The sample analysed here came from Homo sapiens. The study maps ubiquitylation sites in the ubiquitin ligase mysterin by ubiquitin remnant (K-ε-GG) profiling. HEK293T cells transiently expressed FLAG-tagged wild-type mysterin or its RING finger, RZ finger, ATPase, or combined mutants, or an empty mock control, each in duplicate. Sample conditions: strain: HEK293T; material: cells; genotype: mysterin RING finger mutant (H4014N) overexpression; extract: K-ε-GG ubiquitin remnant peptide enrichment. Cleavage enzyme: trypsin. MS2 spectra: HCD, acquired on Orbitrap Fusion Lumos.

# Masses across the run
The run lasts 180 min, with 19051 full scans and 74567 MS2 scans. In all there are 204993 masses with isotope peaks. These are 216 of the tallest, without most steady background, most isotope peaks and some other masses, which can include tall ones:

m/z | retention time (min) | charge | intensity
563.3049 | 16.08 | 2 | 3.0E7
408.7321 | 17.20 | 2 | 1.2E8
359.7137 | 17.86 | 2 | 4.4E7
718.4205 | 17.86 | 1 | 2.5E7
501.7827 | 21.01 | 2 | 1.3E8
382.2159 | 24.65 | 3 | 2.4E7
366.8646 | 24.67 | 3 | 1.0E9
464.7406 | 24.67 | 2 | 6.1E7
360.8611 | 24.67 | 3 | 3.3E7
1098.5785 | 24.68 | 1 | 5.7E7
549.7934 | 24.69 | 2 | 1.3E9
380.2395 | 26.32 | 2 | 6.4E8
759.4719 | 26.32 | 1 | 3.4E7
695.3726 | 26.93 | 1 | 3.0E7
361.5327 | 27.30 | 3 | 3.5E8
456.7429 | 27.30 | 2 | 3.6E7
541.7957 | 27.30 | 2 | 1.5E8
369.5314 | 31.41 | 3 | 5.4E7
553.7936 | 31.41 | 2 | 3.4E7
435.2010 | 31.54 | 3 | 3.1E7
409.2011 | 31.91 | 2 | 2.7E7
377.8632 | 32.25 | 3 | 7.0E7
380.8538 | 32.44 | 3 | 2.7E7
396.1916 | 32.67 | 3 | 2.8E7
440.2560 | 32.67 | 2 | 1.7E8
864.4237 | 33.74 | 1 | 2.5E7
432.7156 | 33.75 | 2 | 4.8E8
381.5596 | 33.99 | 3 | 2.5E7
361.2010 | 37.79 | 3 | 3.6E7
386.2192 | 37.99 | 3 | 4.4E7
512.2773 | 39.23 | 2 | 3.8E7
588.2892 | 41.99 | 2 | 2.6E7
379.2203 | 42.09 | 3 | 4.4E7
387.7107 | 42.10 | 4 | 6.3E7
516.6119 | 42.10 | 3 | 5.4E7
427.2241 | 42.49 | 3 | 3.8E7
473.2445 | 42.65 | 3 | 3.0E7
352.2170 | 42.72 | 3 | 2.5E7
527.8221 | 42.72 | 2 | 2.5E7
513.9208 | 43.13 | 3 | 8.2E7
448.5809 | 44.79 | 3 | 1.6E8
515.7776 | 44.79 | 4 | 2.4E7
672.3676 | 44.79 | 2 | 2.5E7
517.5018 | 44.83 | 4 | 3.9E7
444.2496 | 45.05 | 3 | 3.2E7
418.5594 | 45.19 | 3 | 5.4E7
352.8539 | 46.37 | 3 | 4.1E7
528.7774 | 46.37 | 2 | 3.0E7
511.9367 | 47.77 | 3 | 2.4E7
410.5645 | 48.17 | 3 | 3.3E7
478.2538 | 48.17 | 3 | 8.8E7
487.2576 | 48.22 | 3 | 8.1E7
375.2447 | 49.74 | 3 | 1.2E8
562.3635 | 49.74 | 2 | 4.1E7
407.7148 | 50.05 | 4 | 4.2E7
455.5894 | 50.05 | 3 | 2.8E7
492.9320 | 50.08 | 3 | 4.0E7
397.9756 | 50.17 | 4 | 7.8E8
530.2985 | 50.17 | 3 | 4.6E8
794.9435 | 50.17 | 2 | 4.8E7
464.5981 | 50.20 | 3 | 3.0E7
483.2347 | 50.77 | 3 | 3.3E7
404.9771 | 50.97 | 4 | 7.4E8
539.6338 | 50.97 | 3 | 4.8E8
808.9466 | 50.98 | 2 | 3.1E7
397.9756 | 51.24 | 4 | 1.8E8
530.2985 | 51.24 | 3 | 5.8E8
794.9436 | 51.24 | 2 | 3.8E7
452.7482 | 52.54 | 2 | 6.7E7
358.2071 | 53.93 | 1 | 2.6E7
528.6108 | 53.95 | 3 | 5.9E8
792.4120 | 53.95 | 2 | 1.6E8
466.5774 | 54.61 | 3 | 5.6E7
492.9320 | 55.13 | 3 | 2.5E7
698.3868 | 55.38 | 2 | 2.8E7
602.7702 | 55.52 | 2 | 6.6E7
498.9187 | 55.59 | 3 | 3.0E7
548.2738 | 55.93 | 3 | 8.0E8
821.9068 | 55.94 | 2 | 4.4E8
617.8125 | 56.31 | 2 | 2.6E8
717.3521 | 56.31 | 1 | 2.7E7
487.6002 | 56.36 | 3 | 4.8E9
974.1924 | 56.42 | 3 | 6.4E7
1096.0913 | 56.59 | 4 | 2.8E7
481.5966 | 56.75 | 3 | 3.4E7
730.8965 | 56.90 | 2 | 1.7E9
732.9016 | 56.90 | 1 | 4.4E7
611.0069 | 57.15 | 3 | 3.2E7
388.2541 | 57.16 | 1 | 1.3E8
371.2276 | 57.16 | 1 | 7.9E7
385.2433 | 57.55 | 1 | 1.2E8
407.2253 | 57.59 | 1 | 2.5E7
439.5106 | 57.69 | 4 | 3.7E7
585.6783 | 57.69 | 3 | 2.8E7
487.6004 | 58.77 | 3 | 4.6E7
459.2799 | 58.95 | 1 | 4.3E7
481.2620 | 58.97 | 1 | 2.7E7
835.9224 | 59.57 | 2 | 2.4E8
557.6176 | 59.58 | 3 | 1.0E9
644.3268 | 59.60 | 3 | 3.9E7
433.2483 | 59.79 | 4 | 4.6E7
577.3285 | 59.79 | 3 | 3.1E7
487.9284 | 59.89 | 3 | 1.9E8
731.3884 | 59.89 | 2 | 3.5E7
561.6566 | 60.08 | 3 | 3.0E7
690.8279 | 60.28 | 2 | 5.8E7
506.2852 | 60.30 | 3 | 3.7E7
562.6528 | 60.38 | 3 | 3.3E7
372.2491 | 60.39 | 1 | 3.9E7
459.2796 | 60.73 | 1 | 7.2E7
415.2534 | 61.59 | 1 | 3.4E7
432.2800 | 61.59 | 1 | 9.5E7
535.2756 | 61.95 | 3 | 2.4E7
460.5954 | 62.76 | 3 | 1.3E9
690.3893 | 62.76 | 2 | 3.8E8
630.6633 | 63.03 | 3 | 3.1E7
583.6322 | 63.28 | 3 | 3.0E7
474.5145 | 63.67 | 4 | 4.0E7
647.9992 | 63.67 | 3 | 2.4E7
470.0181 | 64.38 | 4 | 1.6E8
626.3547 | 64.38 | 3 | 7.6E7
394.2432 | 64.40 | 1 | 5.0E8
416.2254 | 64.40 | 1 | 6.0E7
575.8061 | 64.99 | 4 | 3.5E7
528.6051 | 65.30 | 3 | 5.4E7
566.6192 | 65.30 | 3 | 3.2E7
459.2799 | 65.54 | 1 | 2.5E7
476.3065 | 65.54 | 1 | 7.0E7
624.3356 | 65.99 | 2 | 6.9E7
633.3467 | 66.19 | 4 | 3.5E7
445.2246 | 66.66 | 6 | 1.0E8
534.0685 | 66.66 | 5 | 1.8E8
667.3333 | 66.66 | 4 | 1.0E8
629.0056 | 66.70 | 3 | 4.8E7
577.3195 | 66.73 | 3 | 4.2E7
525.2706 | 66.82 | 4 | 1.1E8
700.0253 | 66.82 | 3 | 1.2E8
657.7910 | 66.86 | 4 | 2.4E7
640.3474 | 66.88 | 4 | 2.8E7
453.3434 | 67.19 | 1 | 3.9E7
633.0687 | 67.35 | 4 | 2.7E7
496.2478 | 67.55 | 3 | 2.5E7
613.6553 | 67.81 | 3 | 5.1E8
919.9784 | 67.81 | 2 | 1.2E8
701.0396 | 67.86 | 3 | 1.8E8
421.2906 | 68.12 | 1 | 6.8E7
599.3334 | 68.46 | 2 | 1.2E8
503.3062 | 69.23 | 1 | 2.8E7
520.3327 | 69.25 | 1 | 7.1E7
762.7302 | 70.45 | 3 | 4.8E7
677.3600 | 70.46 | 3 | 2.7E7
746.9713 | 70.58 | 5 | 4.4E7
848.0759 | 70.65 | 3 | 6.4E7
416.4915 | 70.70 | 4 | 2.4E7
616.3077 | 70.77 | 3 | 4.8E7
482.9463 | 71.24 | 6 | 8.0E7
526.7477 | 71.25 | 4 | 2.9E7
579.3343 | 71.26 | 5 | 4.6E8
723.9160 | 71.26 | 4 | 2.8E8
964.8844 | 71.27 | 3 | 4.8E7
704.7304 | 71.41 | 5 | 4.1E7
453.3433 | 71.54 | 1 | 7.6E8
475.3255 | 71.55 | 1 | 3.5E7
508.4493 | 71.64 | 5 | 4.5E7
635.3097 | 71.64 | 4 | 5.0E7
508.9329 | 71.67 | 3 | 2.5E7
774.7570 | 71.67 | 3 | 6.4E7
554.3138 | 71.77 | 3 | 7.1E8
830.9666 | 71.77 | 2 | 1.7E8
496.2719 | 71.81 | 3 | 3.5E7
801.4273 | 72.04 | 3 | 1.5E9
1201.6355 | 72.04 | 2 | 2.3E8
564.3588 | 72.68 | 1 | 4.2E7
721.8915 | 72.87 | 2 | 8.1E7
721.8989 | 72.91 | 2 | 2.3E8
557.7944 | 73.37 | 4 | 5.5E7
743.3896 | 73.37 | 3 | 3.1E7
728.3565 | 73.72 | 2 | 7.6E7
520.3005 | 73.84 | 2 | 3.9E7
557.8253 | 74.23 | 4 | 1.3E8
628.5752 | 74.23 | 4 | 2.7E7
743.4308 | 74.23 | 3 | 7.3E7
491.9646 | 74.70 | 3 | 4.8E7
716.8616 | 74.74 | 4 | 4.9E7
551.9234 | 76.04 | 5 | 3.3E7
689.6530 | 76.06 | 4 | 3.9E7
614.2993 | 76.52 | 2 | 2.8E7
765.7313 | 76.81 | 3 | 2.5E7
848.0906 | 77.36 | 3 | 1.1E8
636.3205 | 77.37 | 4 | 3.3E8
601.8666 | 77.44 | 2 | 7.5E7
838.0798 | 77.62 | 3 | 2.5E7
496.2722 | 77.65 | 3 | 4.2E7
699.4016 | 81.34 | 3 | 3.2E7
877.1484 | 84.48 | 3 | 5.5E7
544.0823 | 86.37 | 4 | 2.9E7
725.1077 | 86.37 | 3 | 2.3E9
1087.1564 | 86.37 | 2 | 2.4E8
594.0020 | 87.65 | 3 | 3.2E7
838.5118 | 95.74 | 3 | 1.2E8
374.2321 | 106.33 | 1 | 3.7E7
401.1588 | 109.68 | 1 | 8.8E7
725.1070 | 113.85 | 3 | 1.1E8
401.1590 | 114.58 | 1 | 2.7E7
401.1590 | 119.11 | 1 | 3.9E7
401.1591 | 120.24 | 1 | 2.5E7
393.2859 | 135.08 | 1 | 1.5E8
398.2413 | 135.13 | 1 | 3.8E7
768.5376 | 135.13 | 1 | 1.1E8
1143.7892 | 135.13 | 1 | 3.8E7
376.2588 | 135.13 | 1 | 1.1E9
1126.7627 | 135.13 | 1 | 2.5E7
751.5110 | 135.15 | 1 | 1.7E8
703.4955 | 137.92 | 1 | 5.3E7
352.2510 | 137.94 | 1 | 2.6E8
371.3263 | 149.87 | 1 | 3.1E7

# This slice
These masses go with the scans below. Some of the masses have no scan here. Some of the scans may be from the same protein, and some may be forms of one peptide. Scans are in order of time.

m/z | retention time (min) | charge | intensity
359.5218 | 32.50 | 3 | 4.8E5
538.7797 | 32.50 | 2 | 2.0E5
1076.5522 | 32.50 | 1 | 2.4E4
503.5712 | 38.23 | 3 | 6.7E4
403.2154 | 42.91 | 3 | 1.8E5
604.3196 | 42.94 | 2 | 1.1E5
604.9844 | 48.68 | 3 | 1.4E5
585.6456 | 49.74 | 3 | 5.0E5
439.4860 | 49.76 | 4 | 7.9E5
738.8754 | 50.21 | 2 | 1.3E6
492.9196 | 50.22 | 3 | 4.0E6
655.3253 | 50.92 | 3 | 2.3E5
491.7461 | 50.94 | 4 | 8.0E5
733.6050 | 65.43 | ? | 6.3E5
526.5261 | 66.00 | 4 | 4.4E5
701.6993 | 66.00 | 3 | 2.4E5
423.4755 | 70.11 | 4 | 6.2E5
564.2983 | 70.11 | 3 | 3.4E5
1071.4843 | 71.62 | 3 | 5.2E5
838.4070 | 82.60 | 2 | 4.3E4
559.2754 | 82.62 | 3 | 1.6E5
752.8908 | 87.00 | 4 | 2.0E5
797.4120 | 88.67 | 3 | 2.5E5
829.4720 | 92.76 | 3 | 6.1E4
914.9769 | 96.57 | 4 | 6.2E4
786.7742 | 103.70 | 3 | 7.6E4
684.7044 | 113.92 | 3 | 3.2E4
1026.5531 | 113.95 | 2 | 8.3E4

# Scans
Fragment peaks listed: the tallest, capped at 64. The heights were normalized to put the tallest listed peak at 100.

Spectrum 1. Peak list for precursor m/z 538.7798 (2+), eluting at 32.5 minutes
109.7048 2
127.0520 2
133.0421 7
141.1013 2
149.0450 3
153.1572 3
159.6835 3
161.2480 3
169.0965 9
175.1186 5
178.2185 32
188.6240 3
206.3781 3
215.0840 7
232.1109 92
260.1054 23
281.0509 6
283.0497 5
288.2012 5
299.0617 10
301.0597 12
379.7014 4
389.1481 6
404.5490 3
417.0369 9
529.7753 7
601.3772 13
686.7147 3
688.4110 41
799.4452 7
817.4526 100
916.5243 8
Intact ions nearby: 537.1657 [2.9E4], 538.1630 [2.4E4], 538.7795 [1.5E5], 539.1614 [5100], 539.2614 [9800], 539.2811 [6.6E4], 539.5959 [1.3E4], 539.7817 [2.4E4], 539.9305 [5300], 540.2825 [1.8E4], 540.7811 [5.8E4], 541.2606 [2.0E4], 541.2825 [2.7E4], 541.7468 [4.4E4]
Matched peaks: 175.1186 y1, 288.2012 y2, 601.3772 y4, 688.4110 y5, 817.4526 y6, 916.5243 y7, 260.1054 b2, 389.1481 b3, 799.4452 y6-H2O, 133.0421 a1, 232.1109 a2, 529.7753 p-H2O^2
What it could be:
#1 C(cam)VESAK(gg)IR (confidence 99%)

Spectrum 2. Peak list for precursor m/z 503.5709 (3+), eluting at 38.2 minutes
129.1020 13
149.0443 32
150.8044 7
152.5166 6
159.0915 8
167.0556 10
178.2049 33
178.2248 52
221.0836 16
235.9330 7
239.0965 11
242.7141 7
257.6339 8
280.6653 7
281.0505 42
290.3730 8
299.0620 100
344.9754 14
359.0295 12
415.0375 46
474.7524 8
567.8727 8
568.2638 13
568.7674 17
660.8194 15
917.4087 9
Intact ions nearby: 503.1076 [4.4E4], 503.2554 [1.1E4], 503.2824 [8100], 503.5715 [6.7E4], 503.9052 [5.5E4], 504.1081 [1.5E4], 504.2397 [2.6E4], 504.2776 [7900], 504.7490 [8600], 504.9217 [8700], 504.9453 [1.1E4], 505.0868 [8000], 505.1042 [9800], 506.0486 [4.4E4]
Matched peaks: 568.2638 y8^2, 917.4087 b6, 129.1020 y1-H2O, 159.0915 imm W, 568.7674 y8^2 M+1
What it could be:
#1 MK(gg)EREEMWQK (confidence 60%)

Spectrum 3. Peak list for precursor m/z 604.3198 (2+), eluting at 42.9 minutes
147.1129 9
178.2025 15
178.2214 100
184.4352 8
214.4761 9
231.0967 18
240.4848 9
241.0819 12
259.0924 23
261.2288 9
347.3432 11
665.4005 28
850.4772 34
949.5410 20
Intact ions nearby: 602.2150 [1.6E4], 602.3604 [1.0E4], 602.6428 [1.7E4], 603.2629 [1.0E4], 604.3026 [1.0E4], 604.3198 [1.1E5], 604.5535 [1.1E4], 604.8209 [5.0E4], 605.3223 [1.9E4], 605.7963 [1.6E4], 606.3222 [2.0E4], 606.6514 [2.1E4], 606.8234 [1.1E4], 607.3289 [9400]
Matched peaks: 147.1129 y1, 665.4005 y4, 850.4772 y6, 949.5410 y7, 259.0924 b2, 241.0819 b2-H2O, 231.0967 a2
What it could be:
#1 EEVGQYLK(gg)K (confidence 95%)

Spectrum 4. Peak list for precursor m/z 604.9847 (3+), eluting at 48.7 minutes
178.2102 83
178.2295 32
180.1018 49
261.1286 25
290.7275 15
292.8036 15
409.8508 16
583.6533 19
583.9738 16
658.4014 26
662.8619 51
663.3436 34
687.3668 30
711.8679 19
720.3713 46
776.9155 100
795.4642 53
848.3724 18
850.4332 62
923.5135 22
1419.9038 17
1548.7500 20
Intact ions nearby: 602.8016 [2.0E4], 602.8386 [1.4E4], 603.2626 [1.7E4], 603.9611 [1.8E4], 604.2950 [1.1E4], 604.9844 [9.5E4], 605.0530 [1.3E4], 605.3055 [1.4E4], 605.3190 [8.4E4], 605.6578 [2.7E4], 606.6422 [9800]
Matched peaks: 658.4014 y4, 795.4642 y5, 923.5135 y6, 662.8619 y10^2, 720.3713 y11^2, 776.9155 y12^2, 850.4332 y13^2, 261.1286 b2, 711.8679 y11-NH3^2, 583.6533 p-CH4SO^3
What it could be:
#1 IM(ox)LDSSNLQHQK(gg)IR (confidence 99%)

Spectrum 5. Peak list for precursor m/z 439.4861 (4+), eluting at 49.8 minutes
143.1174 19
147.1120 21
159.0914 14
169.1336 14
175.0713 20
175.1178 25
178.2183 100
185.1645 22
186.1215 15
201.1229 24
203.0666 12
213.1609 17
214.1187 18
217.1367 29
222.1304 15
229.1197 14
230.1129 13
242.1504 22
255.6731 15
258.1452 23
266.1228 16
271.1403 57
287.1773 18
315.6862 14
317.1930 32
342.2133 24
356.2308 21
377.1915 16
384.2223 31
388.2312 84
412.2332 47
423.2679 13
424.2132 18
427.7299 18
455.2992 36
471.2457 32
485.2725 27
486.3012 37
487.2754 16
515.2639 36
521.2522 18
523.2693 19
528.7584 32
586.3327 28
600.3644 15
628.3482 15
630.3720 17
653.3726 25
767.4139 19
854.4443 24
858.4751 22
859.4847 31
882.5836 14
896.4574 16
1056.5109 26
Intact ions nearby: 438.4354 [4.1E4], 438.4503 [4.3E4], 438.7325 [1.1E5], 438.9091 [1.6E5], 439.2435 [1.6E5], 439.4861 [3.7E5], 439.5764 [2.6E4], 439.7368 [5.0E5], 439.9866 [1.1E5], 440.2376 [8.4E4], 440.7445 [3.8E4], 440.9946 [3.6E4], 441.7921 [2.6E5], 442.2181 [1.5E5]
Matched peaks: 147.1120 y1, 412.2332 y3, 653.3726 y5, 767.4139 y6, 854.4443 y7, 427.7299 y7^2, 471.2457 y8^2, 1056.5109 y9, 528.7584 y9^2, 342.2133 b2, 455.2992 b3, 586.3327 b4, 258.1452 y2-NH3, 523.2693 y4-NH3
What it could be:
#1 VK(gg)IMLDSSNLQHQK (confidence 99%)

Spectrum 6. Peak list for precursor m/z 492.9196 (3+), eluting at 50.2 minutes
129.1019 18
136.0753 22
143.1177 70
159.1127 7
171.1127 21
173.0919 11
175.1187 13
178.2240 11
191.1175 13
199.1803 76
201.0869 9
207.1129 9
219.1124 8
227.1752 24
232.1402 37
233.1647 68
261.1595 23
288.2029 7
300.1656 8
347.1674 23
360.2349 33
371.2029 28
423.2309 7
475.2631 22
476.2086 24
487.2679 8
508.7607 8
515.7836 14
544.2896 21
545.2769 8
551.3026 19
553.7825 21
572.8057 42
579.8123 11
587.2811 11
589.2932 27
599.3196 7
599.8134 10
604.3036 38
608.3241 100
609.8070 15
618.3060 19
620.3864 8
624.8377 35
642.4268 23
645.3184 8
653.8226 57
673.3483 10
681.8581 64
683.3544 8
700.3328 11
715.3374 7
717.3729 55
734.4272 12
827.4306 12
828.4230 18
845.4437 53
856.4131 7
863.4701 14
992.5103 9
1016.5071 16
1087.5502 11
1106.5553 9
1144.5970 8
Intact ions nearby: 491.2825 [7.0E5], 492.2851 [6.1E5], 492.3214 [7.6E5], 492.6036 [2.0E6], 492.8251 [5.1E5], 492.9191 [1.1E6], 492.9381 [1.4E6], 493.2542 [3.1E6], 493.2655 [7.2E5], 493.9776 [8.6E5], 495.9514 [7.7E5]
Matched peaks: 175.1187 y1, 288.2029 y2, 620.3864 y5, 734.4272 y6, 863.4701 y7, 992.5103 y8, 1106.5553 y9, 553.7825 y9^2, 618.3060 y10^2, 653.8226 y11^2, 171.1127 b2, 475.2631 y4-NH3, 423.2309 y7-H2O^2, 143.1177 a2, 300.1656 NKG internal
What it could be:
#1 GLAENEENKGFLR (confidence 99%)

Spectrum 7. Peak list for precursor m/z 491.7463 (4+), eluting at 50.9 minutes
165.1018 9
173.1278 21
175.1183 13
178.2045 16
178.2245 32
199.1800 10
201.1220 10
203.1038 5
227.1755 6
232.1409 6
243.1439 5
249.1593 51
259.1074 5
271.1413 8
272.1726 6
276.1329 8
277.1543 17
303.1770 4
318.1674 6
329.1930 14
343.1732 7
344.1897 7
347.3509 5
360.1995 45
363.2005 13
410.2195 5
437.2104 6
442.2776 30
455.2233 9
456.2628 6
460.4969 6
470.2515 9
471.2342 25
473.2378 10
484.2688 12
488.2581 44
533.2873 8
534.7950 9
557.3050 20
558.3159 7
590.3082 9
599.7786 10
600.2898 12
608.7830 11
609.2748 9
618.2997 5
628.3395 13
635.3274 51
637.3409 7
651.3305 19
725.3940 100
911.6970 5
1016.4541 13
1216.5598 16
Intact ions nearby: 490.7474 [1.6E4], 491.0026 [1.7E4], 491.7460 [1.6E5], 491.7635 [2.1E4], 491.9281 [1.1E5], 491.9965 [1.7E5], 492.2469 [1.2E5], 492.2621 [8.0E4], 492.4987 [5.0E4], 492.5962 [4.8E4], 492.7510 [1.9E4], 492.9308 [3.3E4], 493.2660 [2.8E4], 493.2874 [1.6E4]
Matched peaks: 175.1183 y1, 303.1770 y2, 360.1995 y3, 488.2581 y4, 635.3274 y5, 318.1674 y5^2, 201.1220 b2, 1216.5598 b10, 608.7830 b10^2, 343.1732 y3-NH3, 471.2342 y4-NH3, 618.2997 y5-NH3, 599.7786 b10-H2O^2, 173.1278 a2
What it could be:
#1 TVK(gg)HFSTEDGIFQGQR (confidence 90%)

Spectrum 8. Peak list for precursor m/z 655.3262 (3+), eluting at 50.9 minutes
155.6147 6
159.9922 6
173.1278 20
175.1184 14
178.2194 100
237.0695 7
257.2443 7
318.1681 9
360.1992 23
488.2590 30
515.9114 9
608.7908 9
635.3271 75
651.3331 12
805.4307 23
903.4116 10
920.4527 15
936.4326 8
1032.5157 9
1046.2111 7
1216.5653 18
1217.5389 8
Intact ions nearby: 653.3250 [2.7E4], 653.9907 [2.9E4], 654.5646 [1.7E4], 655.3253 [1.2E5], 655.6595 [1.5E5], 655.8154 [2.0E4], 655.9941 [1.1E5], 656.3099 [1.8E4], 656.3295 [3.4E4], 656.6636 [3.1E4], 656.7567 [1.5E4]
The same neutral mass as scan 7, at another charge and at about the same time. Shared peaks include scan 7's b10, b10^2, y1, y3, y4, y5 and y5^2.
Matched peaks: 175.1184 y1, 360.1992 y3, 488.2590 y4, 635.3271 y5, 318.1681 y5^2, 805.4307 y7, 920.4527 y8, 1216.5653 b10, 608.7908 b10^2, 173.1278 a2
What it could be:
#1 TVK(gg)HFSTEDGIFQGQR (confidence 90%)

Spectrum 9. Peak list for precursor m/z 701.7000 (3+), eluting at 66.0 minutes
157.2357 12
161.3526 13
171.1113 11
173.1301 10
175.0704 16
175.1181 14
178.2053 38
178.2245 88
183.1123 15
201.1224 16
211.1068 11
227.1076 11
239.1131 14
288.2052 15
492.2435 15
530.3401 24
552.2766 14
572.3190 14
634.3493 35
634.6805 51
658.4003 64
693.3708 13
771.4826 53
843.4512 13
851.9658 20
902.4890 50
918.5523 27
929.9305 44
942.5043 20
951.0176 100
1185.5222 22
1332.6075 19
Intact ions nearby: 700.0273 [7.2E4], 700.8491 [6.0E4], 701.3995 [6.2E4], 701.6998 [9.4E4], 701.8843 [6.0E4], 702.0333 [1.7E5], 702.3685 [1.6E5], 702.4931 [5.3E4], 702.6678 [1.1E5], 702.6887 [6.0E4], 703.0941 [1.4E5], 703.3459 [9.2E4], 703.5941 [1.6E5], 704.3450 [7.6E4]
Matched peaks: 175.1181 y1, 288.2052 y2, 530.3401 y3, 658.4003 y4, 771.4826 y5, 918.5523 y6, 851.9658 y12^2, 902.4890 y13^2, 951.0176 y14^2, 634.3493 y14^3, 1332.6075 b11, 843.4512 y12-NH3^2, 942.5043 y14-NH3^2, 175.0704 a2, 634.6805 y14^3 M+1
What it could be:
#1 DSPTQEREELFIQK(gg)LR (confidence 99%)

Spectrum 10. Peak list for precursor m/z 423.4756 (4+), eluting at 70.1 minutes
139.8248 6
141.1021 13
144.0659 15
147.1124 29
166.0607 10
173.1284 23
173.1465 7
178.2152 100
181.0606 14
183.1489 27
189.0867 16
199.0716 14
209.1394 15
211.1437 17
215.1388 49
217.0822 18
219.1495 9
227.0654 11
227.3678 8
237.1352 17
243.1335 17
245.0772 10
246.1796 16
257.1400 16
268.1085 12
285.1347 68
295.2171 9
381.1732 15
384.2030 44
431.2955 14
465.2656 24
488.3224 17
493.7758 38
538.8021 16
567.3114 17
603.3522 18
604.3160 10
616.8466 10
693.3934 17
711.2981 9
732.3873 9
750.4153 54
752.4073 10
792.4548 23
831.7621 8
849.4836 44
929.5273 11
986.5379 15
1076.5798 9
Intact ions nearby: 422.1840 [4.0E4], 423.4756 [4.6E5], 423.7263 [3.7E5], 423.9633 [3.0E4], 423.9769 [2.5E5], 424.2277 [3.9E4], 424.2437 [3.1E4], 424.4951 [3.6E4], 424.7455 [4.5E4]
Matched peaks: 147.1124 y1, 246.1796 y2, 488.3224 y3, 603.3522 y4, 750.4153 y5, 849.4836 y6, 986.5379 y7, 493.7758 y7^2, 567.3114 y8^2, 616.8466 y9^2, 243.1335 b2, 215.1388 a2, 384.2030 VFH internal
What it could be:
#1 IEDTVFHVFDK(gg)VK (confidence 99%)

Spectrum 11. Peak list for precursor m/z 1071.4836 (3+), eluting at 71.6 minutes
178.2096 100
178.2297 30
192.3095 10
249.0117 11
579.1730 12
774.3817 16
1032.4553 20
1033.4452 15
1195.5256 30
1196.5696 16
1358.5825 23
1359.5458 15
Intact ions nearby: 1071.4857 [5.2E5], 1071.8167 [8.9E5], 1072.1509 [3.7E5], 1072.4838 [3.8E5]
Matched peaks: 774.3817 y6, 1032.4553 y8, 1195.5256 y9, 1358.5825 y10
What it could be:
#1 KEDALLYQSK(gg)GYNDDYYEESYFTTR (confidence 40%)
#2 K(gg)EDALLYQSKGYNDDYYEESYFTTR (confidence 15%)
Too few site-determining ions to place the modification firmly.

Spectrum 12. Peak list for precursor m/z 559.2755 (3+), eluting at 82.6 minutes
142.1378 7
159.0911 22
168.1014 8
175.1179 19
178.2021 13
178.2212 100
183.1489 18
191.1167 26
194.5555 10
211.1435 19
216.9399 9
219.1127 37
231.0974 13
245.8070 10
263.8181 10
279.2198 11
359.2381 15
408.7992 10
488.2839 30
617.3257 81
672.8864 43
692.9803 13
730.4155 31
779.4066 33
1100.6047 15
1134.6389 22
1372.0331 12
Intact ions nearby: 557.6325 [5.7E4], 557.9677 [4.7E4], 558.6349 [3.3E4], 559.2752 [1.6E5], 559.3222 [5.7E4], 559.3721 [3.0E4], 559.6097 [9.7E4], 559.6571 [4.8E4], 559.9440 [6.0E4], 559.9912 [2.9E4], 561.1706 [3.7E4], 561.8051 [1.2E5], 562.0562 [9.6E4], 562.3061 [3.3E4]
Matched peaks: 175.1179 y1, 359.2381 y3, 488.2839 y4, 617.3257 y5, 730.4155 y6, 1100.6047 y8, 231.0974 a2, 159.0911 imm W
What it could be:
#1 EEMWQK(gg)IEELAR (confidence 99%)

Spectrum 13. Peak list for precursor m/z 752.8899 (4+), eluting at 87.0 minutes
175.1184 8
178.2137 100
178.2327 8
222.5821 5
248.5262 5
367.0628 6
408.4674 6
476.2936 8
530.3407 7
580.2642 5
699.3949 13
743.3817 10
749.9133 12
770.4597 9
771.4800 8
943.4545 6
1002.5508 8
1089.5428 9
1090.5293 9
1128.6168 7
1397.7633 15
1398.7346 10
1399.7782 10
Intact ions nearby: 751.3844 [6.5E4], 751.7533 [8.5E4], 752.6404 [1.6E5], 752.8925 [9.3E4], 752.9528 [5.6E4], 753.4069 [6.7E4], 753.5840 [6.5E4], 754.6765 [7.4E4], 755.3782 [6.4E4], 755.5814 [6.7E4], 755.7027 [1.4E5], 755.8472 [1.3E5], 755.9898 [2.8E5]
Matched peaks: 175.1184 y1, 530.3407 y3, 771.4800 y5, 1128.6168 y8, 1397.7633 y11, 699.3949 y11^2, 749.9133 y12^2, 476.2936 b5
What it could be:
#1 APPPLPPVYSMETETPTAEDIQLLK(gg)R picked at isotope +1 (confidence 90%)

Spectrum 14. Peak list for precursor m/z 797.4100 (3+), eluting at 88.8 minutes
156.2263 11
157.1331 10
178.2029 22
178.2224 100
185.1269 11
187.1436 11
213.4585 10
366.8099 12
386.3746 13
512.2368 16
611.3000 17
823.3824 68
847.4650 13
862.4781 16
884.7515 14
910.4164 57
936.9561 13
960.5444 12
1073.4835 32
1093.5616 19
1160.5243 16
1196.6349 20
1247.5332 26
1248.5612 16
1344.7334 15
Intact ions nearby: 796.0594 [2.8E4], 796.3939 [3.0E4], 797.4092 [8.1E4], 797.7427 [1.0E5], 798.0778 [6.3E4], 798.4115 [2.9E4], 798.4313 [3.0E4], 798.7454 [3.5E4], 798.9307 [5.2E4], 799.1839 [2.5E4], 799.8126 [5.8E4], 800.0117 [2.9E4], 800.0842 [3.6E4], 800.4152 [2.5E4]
Matched peaks: 512.2368 y4, 611.3000 y5, 823.3824 y7, 910.4164 y8, 1073.4835 y9, 1160.5243 y10, 1247.5332 y11, 185.1269 b2, 157.1331 a2
What it could be:
#1 IAFK(gg)LLELTSSYSPDVSDYK (confidence 90%)

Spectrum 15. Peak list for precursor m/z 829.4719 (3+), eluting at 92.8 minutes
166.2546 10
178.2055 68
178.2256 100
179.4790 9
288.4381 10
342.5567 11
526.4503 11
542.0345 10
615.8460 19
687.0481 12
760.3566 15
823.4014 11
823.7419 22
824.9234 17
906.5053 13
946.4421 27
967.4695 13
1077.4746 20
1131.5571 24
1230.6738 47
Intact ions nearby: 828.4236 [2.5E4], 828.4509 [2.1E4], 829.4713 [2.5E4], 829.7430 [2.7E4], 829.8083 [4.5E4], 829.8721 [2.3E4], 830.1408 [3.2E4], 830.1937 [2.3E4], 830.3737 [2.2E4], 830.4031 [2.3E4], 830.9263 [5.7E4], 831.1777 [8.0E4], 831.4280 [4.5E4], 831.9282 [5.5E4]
Matched peaks: 906.5053 y7, 1230.6738 y10, 615.8460 y10^2
What it could be:
#1 KDYSLLPLLAAAPQVGEKIAFK(gg) (confidence 35%)
#2 KDYSLLPLLAAAPQVGEK(gg)IAFK (confidence 25%)
Too few site-determining ions to place the modification firmly.

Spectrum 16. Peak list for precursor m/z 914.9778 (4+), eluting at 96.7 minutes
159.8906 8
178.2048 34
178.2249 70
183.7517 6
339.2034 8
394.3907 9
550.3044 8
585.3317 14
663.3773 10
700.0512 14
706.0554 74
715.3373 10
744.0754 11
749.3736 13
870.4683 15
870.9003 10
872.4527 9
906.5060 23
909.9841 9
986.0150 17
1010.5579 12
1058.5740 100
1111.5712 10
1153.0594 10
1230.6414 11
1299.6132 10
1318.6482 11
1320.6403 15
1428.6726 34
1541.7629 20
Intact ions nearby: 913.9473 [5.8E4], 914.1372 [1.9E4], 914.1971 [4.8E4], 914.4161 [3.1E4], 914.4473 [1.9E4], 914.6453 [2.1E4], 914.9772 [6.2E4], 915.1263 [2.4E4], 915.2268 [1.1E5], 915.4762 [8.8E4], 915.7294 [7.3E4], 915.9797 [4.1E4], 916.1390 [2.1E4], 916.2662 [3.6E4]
Matched peaks: 909.9841 y14^2, 1058.5740 y17^2, 706.0554 y17^3, 906.5060 b8, 1299.6132 b11, 1428.6726 b12, 1541.7629 b13, 585.3317 y4-H2O, 339.2034 PQL internal
What it could be:
#1 DKPNPQLIYDDEIPSLKIEDTVFHVFDK(gg)VK (confidence 30%)
#2 DKPNPQLIYDDEIPSLK(gg)IEDTVFHVFDKVK (confidence 25%)
Too few site-determining ions to place the modification firmly.

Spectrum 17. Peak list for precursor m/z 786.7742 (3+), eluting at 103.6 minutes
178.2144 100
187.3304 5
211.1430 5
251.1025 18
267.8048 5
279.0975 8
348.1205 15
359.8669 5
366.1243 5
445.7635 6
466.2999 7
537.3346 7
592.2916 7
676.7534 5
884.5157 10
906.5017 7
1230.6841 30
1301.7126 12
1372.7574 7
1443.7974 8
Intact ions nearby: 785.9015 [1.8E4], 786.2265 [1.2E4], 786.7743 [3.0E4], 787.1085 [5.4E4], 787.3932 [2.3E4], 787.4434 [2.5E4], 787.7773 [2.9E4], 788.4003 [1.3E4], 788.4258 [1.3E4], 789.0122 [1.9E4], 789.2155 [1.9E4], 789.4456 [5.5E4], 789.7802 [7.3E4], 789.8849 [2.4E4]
Matched peaks: 906.5017 y7, 1230.6841 y10, 1301.7126 y11, 1372.7574 y12, 1443.7974 y13, 279.0975 b2, 366.1243 b3, 592.2916 b5, 348.1205 b3-H2O, 251.1025 a2, 211.1430 LP internal, 466.2999 PLLAA internal, 537.3346 PLLAAA internal
What it could be:
#1 DYSLLPLLAAAPQVGEK(gg)IAFK (confidence 90%)

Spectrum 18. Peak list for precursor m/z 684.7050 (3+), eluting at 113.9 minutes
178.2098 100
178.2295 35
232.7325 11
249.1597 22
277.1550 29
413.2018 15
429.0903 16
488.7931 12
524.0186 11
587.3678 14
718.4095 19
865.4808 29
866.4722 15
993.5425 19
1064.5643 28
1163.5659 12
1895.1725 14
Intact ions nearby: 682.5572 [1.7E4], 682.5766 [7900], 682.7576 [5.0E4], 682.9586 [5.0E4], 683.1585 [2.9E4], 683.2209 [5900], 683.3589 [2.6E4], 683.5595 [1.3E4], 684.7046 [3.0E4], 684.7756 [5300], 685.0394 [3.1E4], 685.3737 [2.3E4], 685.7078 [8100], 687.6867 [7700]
Matched peaks: 587.3678 y4, 718.4095 y5, 865.4808 y6, 993.5425 y7, 1064.5643 y8, 277.1550 b2, 249.1597 a2, 413.2018 PSDI internal
What it could be:
#1 YLVPSDITVAQFMWIIR (confidence 90%)

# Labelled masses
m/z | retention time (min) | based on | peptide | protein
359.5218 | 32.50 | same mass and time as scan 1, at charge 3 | C(cam)VESAK(gg)IR | GABARAPL2
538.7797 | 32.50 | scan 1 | C(cam)VESAK(gg)IR | GABARAPL2
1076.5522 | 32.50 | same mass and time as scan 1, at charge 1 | C(cam)VESAK(gg)IR | GABARAPL2
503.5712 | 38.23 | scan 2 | MK(gg)EREEMWQK (uncertain) | PPP2R5D, if the peptide is right
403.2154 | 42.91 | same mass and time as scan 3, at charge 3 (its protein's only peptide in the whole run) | EEVGQYLK(gg)K | PTRHD1 (rests on one peptide)
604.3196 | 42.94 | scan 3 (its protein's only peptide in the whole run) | EEVGQYLK(gg)K | PTRHD1 (rests on one peptide)
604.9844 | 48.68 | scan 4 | IM(ox)LDSSNLQHQK(gg)IR | DIS3
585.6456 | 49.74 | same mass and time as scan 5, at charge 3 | VK(gg)IMLDSSNLQHQK | DIS3
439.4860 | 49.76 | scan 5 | VK(gg)IMLDSSNLQHQK | DIS3
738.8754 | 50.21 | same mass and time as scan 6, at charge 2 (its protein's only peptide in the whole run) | GLAENEENKGFLR | TMEM259 (rests on one peptide)
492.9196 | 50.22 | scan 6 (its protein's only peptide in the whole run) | GLAENEENKGFLR | TMEM259 (rests on one peptide)
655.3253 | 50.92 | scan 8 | TVK(gg)HFSTEDGIFQGQR | WDR74
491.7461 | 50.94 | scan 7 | TVK(gg)HFSTEDGIFQGQR | WDR74
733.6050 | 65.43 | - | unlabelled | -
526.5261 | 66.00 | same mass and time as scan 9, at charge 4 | DSPTQEREELFIQK(gg)LR | PPP2R5D
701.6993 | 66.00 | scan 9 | DSPTQEREELFIQK(gg)LR | PPP2R5D
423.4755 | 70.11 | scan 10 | IEDTVFHVFDK(gg)VK | DIS3
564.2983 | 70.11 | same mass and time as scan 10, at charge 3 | IEDTVFHVFDK(gg)VK | DIS3
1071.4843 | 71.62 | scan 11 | KEDALLYQSK(gg)GYNDDYYEESYFTTR (only a guess) | EMD, if the peptide is right
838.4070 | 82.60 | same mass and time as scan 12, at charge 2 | EEMWQK(gg)IEELAR | PPP2R5D
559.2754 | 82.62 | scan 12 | EEMWQK(gg)IEELAR | PPP2R5D
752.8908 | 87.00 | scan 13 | APPPLPPVYSMETETPTAEDIQLLK(gg)R picked at isotope +1 | PPP2R5D
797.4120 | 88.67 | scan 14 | IAFK(gg)LLELTSSYSPDVSDYK | COIL
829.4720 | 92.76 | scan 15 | KDYSLLPLLAAAPQVGEKIAFK(gg) (only a guess) | COIL, if the peptide is right
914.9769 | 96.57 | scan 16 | DKPNPQLIYDDEIPSLKIEDTVFHVFDK(gg)VK (only a guess) | DIS3, if the peptide is right
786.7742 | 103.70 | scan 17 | DYSLLPLLAAAPQVGEK(gg)IAFK | COIL
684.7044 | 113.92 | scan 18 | YLVPSDITVAQFMWIIR | GABARAPL2
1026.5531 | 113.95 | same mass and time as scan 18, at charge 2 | YLVPSDITVAQFMWIIR | GABARAPL2

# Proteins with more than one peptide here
- Scans 1 and 18: 2 peptides of Gamma-aminobutyric acid receptor-associated protein-like 2 (GABARAPL2, P60520). These scans cover residues 15-22 and 49-65 of its 117 residues.
- Scans 4, 5 and 10: 3 peptides of Exosome complex exonuclease RRP44 (DIS3, Q9Y2L1). These scans cover residues 896-924 of its 958 residues. Scan 16 may belong here too.
- Scans 9, 12 and 13: 3 peptides of Serine/threonine-protein phosphatase 2A 56 kDa regulatory subunit delta isoform (PPP2R5D, Q14738). These scans cover residues 108-123, 503-514 and 524-549 of its 602 residues. Scan 2 may belong here too.
- Scans 14 and 17: 2 peptides of Coilin (COIL, P38432). These scans cover residues 460-496 of its 576 residues. Scan 15 may belong here too.